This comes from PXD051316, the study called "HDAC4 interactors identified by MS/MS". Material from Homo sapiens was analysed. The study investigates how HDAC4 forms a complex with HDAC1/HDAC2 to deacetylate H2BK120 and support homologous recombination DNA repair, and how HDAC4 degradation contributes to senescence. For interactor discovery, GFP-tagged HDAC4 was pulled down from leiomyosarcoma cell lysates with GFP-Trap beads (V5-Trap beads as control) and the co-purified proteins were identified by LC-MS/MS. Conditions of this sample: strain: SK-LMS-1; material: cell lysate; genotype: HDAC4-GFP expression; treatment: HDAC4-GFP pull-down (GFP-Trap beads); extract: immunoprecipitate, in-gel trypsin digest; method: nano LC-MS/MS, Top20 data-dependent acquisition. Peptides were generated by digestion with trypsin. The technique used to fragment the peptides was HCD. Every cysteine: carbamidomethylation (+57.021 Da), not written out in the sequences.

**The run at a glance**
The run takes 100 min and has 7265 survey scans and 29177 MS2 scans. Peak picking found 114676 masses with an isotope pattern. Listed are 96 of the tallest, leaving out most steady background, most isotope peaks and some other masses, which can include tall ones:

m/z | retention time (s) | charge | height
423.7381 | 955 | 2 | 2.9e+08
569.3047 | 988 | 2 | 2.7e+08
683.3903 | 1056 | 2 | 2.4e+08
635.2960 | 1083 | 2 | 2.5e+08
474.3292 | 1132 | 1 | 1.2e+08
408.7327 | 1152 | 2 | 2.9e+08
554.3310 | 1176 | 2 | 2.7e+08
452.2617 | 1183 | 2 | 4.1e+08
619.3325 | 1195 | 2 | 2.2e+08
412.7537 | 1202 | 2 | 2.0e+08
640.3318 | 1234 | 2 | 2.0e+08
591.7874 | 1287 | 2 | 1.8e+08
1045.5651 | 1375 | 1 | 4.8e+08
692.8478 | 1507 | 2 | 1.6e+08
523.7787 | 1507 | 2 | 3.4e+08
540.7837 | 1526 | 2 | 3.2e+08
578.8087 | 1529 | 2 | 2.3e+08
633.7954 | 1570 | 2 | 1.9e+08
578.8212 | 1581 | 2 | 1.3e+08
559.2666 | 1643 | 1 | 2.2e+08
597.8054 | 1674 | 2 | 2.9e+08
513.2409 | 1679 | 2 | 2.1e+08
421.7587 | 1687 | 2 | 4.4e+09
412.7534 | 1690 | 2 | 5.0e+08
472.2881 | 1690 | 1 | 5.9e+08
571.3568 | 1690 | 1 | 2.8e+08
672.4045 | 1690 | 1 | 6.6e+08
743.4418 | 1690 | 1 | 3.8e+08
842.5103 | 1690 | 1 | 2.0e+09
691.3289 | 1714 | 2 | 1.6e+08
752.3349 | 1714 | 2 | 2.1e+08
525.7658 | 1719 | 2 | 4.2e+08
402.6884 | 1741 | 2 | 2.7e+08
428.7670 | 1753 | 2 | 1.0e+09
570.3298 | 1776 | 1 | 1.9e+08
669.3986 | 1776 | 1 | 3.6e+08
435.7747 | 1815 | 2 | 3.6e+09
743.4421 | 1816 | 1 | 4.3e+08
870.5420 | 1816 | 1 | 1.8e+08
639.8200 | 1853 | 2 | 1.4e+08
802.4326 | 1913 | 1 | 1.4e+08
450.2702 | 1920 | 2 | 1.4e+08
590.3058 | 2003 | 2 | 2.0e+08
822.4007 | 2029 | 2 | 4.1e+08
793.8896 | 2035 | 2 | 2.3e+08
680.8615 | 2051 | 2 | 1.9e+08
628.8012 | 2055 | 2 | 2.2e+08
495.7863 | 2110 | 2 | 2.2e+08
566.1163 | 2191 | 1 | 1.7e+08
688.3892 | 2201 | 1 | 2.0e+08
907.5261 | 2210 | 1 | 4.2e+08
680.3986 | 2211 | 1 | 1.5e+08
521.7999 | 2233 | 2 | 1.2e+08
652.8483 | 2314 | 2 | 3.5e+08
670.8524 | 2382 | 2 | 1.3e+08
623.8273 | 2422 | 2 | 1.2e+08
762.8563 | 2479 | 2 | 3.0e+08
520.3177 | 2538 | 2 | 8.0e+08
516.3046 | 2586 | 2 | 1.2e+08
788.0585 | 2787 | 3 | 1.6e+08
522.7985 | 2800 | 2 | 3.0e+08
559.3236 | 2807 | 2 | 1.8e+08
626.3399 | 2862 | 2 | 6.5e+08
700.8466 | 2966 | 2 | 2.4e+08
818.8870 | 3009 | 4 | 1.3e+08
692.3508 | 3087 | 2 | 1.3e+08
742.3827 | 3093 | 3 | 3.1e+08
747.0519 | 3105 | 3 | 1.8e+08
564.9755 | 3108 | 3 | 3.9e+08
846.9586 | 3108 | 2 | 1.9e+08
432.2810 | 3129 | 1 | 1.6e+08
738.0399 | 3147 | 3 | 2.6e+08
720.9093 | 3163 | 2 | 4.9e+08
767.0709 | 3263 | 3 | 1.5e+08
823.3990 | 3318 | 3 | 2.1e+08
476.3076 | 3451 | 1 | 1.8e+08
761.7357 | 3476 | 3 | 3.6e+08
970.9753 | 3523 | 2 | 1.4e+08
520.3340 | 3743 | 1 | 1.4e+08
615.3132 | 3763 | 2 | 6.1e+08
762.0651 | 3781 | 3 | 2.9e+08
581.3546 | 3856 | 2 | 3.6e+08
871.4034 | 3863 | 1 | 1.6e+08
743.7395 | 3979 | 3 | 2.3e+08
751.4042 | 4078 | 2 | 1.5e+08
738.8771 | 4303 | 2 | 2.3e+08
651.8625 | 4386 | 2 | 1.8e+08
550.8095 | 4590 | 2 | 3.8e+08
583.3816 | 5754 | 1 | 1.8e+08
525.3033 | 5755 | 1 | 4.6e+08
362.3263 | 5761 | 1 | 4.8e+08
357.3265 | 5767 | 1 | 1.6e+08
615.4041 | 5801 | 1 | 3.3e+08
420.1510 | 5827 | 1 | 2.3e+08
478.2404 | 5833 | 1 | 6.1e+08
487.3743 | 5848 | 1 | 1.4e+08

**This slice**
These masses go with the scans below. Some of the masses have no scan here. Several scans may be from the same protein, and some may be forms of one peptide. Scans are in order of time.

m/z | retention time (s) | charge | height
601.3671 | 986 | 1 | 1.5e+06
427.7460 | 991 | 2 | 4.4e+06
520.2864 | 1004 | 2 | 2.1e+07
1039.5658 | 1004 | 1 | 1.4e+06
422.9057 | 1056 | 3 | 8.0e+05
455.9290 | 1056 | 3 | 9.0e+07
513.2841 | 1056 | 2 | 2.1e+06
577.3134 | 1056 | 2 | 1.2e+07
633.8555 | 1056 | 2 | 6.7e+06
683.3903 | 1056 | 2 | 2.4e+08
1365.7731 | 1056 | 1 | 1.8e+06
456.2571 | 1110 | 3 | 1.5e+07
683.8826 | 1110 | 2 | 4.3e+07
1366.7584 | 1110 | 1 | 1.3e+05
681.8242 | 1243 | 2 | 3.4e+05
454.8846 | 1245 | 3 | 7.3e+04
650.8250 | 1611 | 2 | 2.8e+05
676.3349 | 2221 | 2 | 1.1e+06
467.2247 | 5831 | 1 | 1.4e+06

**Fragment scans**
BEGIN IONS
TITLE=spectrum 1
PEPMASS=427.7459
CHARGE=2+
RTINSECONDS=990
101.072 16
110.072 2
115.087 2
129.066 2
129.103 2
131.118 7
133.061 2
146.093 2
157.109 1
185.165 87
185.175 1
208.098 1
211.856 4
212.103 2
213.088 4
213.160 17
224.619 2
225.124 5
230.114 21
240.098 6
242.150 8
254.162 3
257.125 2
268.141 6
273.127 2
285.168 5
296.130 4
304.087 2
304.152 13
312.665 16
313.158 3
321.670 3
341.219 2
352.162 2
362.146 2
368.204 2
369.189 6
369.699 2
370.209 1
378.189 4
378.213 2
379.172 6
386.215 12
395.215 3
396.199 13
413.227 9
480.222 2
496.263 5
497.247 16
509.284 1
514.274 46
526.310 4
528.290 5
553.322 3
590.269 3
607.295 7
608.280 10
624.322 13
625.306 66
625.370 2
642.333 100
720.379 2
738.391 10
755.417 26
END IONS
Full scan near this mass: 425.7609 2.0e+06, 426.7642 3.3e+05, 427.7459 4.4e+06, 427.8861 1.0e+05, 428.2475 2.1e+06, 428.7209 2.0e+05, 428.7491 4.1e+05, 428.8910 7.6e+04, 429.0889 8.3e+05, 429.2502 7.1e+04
Leading candidate: VLQQRPN
How sure: 99%
From: Histone deacetylase 4 (HDAC4, P56524) (or a close relative)
Marked peaks:
133.061  y1
230.114  y2
386.215  y3
514.274  y4
642.333  y5
321.670  y5(2+)
755.417  y6
378.213  y6(2+)
213.160  b2
341.219  b3
212.103  y2-18
213.088  y2-17
368.204  y3-18
369.189  y3-17
496.263  y4-18
497.247  y4-17
625.306  y5-17
313.158  y5-17(2+)
738.391  y6-17
369.699  y6-17(2+)
185.165  a2
242.150  internal-LQ
254.162  internal-RP
257.125  internal-QQ
285.168  internal-QR
370.209  internal-LQQ
413.227  internal-QQR
526.310  internal-LQQR
101.072  immonium Q

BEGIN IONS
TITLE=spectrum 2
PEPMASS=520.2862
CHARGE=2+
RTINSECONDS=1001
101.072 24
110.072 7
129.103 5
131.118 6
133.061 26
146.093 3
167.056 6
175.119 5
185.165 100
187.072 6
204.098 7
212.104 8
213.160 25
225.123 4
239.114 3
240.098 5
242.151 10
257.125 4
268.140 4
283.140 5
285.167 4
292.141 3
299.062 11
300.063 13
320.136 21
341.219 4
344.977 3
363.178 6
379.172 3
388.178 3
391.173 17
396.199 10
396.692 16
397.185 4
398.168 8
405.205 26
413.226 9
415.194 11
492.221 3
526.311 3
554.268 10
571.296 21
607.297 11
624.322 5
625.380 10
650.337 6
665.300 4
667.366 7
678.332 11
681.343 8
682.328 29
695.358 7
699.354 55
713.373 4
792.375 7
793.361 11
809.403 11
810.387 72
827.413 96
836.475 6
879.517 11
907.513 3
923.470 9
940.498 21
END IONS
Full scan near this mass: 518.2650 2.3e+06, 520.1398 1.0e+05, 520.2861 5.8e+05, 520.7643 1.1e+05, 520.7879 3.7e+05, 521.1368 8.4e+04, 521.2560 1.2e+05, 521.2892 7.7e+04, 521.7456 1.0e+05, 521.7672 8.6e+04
Against scan 1, this peptide measures about 185.08 Da heavier. The peaks in common include that scan's b2, b3 and y1. Shifted by that mass: scan 1's y2 to 415.194 (y4 here), y3 to 571.296 (y5 here), y4 to 699.354 (y6 here), y5 to 827.413 (y7 here), y6 to 940.498 (y8 here).
Leading candidate: VLQQRPNAN
How sure: 99%
From: Histone deacetylase 4 (HDAC4, P56524)
Marked peaks:
133.061  y1
204.098  y2
415.194  y4
571.296  y5
699.354  y6
827.413  y7
940.498  y8
213.160  b2
341.219  b3
625.380  b5
836.475  b7
907.513  b8
187.072  y2-17
397.185  y4-18
398.168  y4-17
554.268  y5-17
682.328  y6-17
810.387  y7-17
923.470  y8-17
185.165  a2
879.517  a8
212.104  internal-PN
242.151  internal-LQ
257.125  internal-QQ
283.140  internal-PNA
285.167  internal-QR
413.226  internal-QQR
526.311  internal-LQQR
101.072  immonium Q

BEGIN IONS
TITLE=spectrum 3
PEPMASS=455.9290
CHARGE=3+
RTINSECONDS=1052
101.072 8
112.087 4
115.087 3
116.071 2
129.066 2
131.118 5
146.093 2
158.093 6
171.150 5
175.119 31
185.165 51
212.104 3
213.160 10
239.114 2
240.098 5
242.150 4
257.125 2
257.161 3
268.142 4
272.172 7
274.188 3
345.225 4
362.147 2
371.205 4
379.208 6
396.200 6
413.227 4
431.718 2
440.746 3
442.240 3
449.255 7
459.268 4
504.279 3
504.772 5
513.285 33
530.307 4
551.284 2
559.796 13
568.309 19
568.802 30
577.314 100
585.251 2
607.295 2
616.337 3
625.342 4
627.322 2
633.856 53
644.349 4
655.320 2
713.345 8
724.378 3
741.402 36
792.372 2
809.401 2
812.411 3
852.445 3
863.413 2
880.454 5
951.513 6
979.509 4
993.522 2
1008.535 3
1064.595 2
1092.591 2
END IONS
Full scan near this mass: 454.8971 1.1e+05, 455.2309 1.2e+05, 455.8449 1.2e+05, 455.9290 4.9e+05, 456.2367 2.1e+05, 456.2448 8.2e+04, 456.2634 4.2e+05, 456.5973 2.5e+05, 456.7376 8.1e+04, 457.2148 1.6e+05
Relative to scan 2, the neutral mass is about 326.21 Da heavier. The peaks in common include scan 2's b2. Shifted by that mass: that scan's y1 to 459.268 (y4 here), y2 to 530.307 (y5 here), y4 to 741.402 (y7 here).
Leading candidate: VLQQRPNANAVR
How sure: 99%
From: Histone deacetylase 4 (HDAC4, P56524)
Marked peaks:
175.119  y1
274.188  y2
345.225  y3
459.268  y4
530.307  y5
644.349  y6
741.402  y7
371.205  y7(2+)
449.255  y8(2+)
513.285  y9(2+)
577.314  y10(2+)
633.856  y11(2+)
213.160  b2
1092.591  b10
158.093  y1-17
257.161  y2-17
442.240  y4-17
627.322  y6-17
724.378  y7-17
440.746  y8-17(2+)
1008.535  y9-17
504.772  y9-17(2+)
568.802  y10-17(2+)
625.342  y11-17(2+)
185.165  a2
1064.595  a10
212.104  internal-PN
242.150  internal-LQ
257.125  internal-QQ
413.227  internal-QQR
101.072  immonium Q
112.087  immonium R-17

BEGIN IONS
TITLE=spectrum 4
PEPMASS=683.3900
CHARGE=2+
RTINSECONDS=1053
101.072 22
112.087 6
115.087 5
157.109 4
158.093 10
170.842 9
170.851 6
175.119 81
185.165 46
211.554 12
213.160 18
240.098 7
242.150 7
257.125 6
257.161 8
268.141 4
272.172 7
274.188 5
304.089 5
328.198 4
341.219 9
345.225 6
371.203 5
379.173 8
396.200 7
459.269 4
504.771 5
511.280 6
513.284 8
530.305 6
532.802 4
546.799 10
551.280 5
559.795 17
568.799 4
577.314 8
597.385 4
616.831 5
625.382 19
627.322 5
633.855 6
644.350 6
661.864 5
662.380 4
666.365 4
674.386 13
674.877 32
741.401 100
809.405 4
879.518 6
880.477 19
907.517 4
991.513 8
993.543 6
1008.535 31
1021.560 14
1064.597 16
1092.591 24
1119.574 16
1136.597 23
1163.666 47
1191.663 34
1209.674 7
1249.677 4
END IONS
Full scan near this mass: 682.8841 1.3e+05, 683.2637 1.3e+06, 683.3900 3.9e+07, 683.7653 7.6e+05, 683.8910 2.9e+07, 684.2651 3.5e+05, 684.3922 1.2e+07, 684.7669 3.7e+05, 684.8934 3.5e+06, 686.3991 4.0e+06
The same neutral mass as scan 3, at another charge and at about the same time. The peaks in common include scan 3's y4, y5, y6, y7, y7(2+), y9(2+), y10(2+) and y11(2+).
Leading candidate: VLQQRPNANAVR
How sure: 99%
From: Histone deacetylase 4 (HDAC4, P56524)
Marked peaks:
175.119  y1
274.188  y2
345.225  y3
459.269  y4
530.305  y5
644.350  y6
741.401  y7
371.203  y7(2+)
513.284  y9(2+)
577.314  y10(2+)
633.855  y11(2+)
213.160  b2
341.219  b3
625.382  b5
907.517  b8
1021.560  b9
511.280  b9(2+)
1092.591  b10
546.799  b10(2+)
1191.663  b11
157.109  y1-18
158.093  y1-17
257.161  y2-17
328.198  y3-17
627.322  y6-17
880.477  y8-17
1008.535  y9-17
504.771  y9-17(2+)
1136.597  y10-17
568.799  y10-17(2+)
1249.677  y11-17
185.165  a2
597.385  a5
879.518  a8
1064.597  a10
1163.666  a11
674.386  precursor-18(2+)
674.877  precursor-17(2+)
242.150  internal-LQ
257.125  internal-QQ
101.072  immonium Q
112.087  immonium R-17

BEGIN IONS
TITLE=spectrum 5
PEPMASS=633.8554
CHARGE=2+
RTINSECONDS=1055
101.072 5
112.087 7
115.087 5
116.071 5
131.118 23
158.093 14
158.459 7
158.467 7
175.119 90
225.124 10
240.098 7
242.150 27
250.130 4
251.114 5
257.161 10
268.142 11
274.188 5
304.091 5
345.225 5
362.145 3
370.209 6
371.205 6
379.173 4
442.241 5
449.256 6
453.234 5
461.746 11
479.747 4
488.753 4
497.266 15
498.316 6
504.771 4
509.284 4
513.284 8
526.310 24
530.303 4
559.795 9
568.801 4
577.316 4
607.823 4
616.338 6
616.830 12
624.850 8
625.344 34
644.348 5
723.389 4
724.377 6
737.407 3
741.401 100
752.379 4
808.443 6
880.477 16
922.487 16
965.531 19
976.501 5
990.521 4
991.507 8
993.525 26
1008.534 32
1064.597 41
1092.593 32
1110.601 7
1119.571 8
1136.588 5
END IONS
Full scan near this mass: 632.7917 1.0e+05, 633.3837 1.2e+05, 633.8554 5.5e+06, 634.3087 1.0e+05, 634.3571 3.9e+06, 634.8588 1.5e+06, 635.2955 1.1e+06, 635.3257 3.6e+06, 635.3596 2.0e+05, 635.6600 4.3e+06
Compared with scan 3, the neutral mass is about 99.07 Da lighter. The two peak together, so the shorter may have broken off the longer in the ion source. The peaks in common include scan 3's y3, y5, y6, y7, y7(2+), y8(2+), y9(2+) and y10(2+). Shifted by that mass: that scan's b10 to 993.525 (b9 here).
Leading candidate: LQQRPNANAVR
How sure: 99%
From: Histone deacetylase 4 (HDAC4, P56524)
Marked peaks:
175.119  y1
274.188  y2
345.225  y3
530.303  y5
644.348  y6
741.401  y7
371.205  y7(2+)
449.256  y8(2+)
513.284  y9(2+)
577.316  y10(2+)
242.150  b2
370.209  b3
526.310  b4
737.407  b6
808.443  b7
922.487  b8
461.746  b8(2+)
993.525  b9
497.266  b9(2+)
1092.593  b10
158.093  y1-17
257.161  y2-17
442.241  y4-17
724.377  y7-17
880.477  y8-17
1008.534  y9-17
504.771  y9-17(2+)
1136.588  y10-17
568.801  y10-17(2+)
225.124  b2-17
509.284  b4-17
453.234  b8-17(2+)
976.501  b9-17
488.753  b9-17(2+)
498.316  a4
965.531  a9
1064.597  a10
624.850  precursor-18(2+)
625.344  precursor-17(2+)
101.072  immonium Q
112.087  immonium R-17

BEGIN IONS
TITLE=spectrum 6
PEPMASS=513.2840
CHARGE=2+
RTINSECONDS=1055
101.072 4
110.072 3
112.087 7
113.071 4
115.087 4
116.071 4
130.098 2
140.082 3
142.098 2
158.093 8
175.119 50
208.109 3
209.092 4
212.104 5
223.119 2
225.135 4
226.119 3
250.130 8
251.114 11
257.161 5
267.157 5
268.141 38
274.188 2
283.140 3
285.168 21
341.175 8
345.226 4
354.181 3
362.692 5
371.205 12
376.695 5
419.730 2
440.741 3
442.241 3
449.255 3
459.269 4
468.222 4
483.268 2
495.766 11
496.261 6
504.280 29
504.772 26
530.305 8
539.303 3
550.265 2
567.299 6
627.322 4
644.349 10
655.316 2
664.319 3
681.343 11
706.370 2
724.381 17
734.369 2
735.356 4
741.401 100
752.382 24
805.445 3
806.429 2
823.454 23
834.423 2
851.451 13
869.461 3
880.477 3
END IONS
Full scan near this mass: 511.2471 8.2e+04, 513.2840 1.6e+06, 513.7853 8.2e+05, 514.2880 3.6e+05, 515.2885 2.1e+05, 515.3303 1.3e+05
Against scan 5, this peptide measures about 241.14 Da lighter. The two peak together, so the shorter may have broken off the longer in the ion source. Shared peaks include that scan's y1, y2, y3, y5, y6, y7, y7(2+) and y8(2+). Moved by the same mass, divided by the ion's charge: scan 5's b4 to 285.168 (b2 here), b6 to 496.261 (b4 here), b7 to 567.299 (b5 here), b8 to 681.343 (b6 here), b8(2+) to 341.175 (b6(2+) here).
Leading candidate: QRPNANAVR
How sure: 99%
From: Histone deacetylase 4 (HDAC4, P56524)
Marked peaks:
175.119  y1
274.188  y2
345.226  y3
459.269  y4
530.305  y5
644.349  y6
741.401  y7
371.205  y7(2+)
449.255  y8(2+)
285.168  b2
496.261  b4
567.299  b5
681.343  b6
341.175  b6(2+)
752.382  b7
376.695  b7(2+)
851.451  b8
158.093  y1-17
257.161  y2-17
442.241  y4-17
627.322  y6-17
724.381  y7-17
362.692  y7-17(2+)
880.477  y8-17
440.741  y8-17(2+)
267.157  b2-18
268.141  b2-17
664.319  b6-17
734.369  b7-18
735.356  b7-17
834.423  b8-17
101.072  a1
539.303  a5
823.454  a8
504.280  precursor-18(2+)
504.772  precursor-17(2+)
212.104  internal-PN
283.140  internal-PNA
468.222  internal-PNANA
112.087  immonium R-17

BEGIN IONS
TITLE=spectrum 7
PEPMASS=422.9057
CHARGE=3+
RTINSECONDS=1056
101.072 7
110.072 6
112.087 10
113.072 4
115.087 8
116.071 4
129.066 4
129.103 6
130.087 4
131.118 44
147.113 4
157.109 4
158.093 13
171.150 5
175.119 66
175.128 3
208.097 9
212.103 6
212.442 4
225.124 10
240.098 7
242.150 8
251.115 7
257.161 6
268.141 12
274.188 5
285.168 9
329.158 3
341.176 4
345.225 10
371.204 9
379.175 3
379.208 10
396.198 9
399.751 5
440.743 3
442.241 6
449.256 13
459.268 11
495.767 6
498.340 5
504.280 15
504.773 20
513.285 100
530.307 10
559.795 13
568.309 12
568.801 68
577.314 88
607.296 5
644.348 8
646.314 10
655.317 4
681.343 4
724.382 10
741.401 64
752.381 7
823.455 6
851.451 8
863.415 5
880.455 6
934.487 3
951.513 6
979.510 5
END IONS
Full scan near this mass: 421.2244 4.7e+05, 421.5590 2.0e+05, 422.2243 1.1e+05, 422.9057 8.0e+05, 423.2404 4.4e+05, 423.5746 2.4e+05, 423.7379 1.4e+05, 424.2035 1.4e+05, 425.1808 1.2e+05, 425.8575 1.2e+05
Same neutral mass as scan 5, in a different charge state and at about the same time. The peaks in common include scan 5's y3, y5, y6, y7, y7(2+), y8(2+), y9(2+) and y10(2+).
Leading candidate: LQQRPNANAVR
How sure: 99%
From: Histone deacetylase 4 (HDAC4, P56524)
Marked peaks:
175.119  y1
274.188  y2
345.225  y3
459.268  y4
530.307  y5
644.348  y6
741.401  y7
371.204  y7(2+)
449.256  y8(2+)
513.285  y9(2+)
577.314  y10(2+)
242.150  b2
157.109  y1-18
158.093  y1-17
257.161  y2-17
442.241  y4-17
724.382  y7-17
440.743  y8-17(2+)
504.773  y9-17(2+)
568.801  y10-17(2+)
225.124  b2-17
212.103  internal-PN
285.168  internal-QR
101.072  immonium Q
112.087  immonium R-17

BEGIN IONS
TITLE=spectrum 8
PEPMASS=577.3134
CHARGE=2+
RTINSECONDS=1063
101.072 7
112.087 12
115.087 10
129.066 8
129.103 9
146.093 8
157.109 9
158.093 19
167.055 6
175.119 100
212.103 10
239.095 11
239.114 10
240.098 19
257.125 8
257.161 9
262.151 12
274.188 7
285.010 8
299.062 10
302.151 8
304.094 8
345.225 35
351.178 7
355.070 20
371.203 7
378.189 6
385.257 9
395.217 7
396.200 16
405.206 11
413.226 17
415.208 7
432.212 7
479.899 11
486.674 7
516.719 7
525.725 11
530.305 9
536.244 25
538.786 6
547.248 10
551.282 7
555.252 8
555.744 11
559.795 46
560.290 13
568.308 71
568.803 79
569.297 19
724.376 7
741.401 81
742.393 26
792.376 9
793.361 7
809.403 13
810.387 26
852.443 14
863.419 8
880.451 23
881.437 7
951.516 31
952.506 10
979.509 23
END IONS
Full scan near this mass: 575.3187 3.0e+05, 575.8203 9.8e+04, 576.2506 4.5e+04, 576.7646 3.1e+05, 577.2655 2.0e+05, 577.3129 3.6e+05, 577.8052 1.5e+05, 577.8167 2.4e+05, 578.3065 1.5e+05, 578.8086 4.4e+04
Compared with scan 7, the neutral mass is about 113.08 Da lighter. The two peak together, so the shorter may have broken off the longer in the ion source. The peaks in common include scan 7's y1, y2, y3, y5, y7 and y7(2+).
Leading candidate: QQRPNANAVR
How sure: 99%
From: Histone deacetylase 4 (HDAC4, P56524)
Marked peaks:
175.119  y1
274.188  y2
345.225  y3
530.305  y5
741.401  y7
371.203  y7(2+)
257.125  b2
413.226  b3
809.403  b7
405.206  b7(2+)
979.509  b9
157.109  y1-18
158.093  y1-17
257.161  y2-17
724.376  y7-17
239.114  b2-18
240.098  b2-17
395.217  b3-18
396.200  b3-17
792.376  b7-17
863.419  b8-17
432.212  b8-17(2+)
101.072  a1
951.516  a9
568.308  precursor-18(2+)
568.803  precursor-17(2+)
212.103  internal-PN
112.087  immonium R-17

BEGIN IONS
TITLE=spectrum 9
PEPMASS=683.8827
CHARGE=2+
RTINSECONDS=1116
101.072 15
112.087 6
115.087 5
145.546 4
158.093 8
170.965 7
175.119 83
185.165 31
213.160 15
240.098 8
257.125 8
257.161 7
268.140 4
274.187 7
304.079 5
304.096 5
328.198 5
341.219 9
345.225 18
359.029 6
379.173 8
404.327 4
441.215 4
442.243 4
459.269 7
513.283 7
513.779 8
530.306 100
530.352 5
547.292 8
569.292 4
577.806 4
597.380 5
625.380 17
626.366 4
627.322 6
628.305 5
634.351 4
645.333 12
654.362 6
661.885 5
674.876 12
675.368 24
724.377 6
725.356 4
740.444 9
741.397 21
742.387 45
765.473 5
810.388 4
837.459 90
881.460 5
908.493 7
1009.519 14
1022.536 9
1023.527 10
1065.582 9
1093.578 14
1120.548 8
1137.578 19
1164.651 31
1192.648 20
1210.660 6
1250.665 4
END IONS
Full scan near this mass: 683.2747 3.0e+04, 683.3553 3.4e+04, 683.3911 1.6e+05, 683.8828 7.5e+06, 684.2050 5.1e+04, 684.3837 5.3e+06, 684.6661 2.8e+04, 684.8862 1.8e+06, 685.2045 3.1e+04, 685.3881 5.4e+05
Relative to scan 4, the neutral mass is about 0.99 Da heavier. Recurring here: that scan's b2, b3, b5, y1, y2, y3, y4 and y5. Shifted by that mass, divided by the ion's charge: that scan's b8 to 908.493, b9 to 1022.536, b10 to 1093.578, b10(2+) to 547.292, b11 to 1192.648.
Leading candidate: VLQQRPN[Deamidated]ANAVR
How sure: 99%
From: Histone deacetylase 4 (HDAC4, P56524)
Marked peaks:
175.119  y1
274.187  y2
345.225  y3
459.269  y4
530.306  y5
645.333  y6
742.387  y7
513.779  y9(2+)
577.806  y10(2+)
634.351  y11(2+)
213.160  b2
341.219  b3
625.380  b5
837.459  b7
908.493  b8
1022.536  b9
1093.578  b10
547.292  b10(2+)
1192.648  b11
158.093  y1-17
257.161  y2-17
328.198  y3-17
442.243  y4-17
513.283  y5-17
628.305  y6-17
725.356  y7-17
881.460  y8-17
1009.519  y9-17
1137.578  y10-17
569.292  y10-17(2+)
1250.665  y11-17
185.165  a2
1065.582  a10
1164.651  a11
674.876  precursor-18(2+)
675.368  precursor-17(2+)
257.125  internal-QQ
101.072  immonium Q
112.087  immonium R-17

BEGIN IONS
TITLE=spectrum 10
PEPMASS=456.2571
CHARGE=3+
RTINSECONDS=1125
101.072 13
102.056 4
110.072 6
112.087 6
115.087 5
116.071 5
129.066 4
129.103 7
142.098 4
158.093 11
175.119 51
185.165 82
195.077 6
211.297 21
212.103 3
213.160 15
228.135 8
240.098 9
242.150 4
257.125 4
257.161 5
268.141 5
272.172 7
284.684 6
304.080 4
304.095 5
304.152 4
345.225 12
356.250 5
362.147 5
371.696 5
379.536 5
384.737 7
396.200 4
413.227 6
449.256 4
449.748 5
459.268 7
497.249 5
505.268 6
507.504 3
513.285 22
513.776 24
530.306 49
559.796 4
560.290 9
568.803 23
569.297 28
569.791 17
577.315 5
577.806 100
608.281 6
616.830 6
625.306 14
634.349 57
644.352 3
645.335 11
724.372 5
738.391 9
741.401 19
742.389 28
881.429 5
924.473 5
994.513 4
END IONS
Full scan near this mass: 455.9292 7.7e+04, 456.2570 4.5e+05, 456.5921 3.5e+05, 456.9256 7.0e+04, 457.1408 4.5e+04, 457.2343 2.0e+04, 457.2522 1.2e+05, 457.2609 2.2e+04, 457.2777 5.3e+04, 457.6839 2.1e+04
Same neutral mass as scan 9, at another charge and at about the same time. Recurring here: scan 9's y3, y4, y5, y6, y7, y9(2+), y10(2+) and y11(2+).
Leading candidate: VLQQRPN[Deamidated]ANAVR
How sure: 85%
Could also be: VLQQ[Deamidated]RPNANAVR [10%]
From: Histone deacetylase 4 (HDAC4, P56524)
Marked peaks for the first candidate:
175.119  y1
345.225  y3
459.268  y4
530.306  y5
645.335  y6
742.389  y7
371.696  y7(2+)
449.748  y8(2+)
513.776  y9(2+)
577.806  y10(2+)
634.349  y11(2+)
213.160  b2
158.093  y1-17
257.161  y2-17
513.285  y5-17
505.268  y9-17(2+)
569.297  y10-17(2+)
185.165  a2
242.150  internal-LQ
257.125  internal-QQ
413.227  internal-QQR
497.249  internal-QRPN[Deamidated]
101.072  immonium Q
112.087  immonium R-17

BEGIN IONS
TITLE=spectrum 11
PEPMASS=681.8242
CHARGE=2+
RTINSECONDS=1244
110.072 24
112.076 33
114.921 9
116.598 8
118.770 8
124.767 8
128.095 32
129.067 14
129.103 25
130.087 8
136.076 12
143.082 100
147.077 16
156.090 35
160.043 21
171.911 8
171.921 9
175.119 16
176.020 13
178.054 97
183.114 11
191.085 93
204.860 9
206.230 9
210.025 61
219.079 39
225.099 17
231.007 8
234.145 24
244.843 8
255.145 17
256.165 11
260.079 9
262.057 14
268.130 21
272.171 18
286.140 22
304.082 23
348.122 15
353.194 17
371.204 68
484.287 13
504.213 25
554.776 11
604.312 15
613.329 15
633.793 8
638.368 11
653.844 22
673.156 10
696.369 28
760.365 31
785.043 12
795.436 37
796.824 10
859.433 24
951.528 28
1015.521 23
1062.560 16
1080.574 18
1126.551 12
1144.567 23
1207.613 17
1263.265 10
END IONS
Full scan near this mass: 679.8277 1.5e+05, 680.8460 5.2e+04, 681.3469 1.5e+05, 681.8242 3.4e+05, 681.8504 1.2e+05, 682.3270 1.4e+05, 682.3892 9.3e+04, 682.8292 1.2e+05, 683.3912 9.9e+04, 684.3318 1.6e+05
Leading candidate: SMEK[Formyl]VM[Oxidation]EIHSK
How sure: 90%
From: Histone deacetylase 4 (HDAC4, P56524)
Marked peaks:
234.145  y2
371.204  y3
484.287  y4
613.329  y5
760.365  y6
859.433  y7
1015.521  y8
1144.567  y9
219.079  b2
348.122  b3
504.213  b4
129.103  y1-18
130.087  y1-17
353.194  y3-18
696.369  y6-64
795.436  y7-64
951.528  y8-64
1080.574  y9-64
1126.551  y9-18
191.085  a2
110.072  immonium H

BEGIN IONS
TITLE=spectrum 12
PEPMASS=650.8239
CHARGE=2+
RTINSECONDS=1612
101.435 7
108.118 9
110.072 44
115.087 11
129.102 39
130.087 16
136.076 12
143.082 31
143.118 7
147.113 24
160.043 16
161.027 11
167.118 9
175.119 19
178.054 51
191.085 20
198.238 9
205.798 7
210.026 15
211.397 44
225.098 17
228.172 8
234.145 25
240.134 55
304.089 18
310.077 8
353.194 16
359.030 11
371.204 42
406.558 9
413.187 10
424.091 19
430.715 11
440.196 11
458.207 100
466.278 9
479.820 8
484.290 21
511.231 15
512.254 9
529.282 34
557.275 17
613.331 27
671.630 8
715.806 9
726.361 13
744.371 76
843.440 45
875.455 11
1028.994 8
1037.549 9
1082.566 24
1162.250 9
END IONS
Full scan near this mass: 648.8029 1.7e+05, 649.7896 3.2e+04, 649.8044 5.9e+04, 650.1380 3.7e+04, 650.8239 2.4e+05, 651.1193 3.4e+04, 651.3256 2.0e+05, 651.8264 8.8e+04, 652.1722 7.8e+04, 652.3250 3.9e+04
Leading candidate: SME[Dehydrated]KVMEIHSK
How sure: 40%
Could also be: S[Dehydrated]MEKVMEIHSK [10%]
From: Histone deacetylase 4 (HDAC4, P56524), if the peptide is right
Marked peaks for the first candidate:
147.113  y1
234.145  y2
371.204  y3
484.290  y4
613.331  y5
744.371  y6
843.440  y7
1082.566  y9
458.207  b4
557.275  b5
129.102  y1-18
130.087  y1-17
353.194  y3-18
466.278  y4-18
726.361  y6-18
440.196  b4-18
191.085  a2
529.282  a5
225.098  internal-HS
228.172  internal-KV
240.134  internal-E[Dehydrated]K
511.231  internal-MEIH
110.072  immonium H

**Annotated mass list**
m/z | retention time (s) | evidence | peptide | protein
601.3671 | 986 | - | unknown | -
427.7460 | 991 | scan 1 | VLQQRPN | HDAC4 (or a close relative)
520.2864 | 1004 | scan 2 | VLQQRPNAN | HDAC4
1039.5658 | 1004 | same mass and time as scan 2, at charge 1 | VLQQRPNAN | HDAC4
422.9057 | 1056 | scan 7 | LQQRPNANAVR | HDAC4
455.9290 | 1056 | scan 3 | VLQQRPNANAVR | HDAC4
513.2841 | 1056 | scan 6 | QRPNANAVR | HDAC4
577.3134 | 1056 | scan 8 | QQRPNANAVR | HDAC4
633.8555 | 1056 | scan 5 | LQQRPNANAVR | HDAC4
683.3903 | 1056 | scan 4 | VLQQRPNANAVR | HDAC4
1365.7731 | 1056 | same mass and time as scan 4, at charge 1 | VLQQRPNANAVR | HDAC4
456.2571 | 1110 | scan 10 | VLQQRPN[Deamidated]ANAVR (site uncertain) | HDAC4
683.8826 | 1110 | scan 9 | VLQQRPN[Deamidated]ANAVR | HDAC4
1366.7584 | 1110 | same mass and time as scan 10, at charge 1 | VLQQRPN[Deamidated]ANAVR (site uncertain) | HDAC4
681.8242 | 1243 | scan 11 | SMEK[Formyl]VM[Oxidation]EIHSK | HDAC4
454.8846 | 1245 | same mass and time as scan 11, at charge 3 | SMEK[Formyl]VM[Oxidation]EIHSK | HDAC4
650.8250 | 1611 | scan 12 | SME[Dehydrated]KVMEIHSK (only a guess) | HDAC4, if the peptide is right
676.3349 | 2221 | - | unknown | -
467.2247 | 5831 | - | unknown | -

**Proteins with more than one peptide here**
- Scans 1, 2, 3, 4, 5, 6, 7, 8, 9, 10 and 11: 7 peptides of Histone deacetylase 4 (HDAC4, P56524). These scans cover residues 1004-1026 of its 1084 residues. 1 of the peptides could also come from a close relative. Scan 12 may belong here too.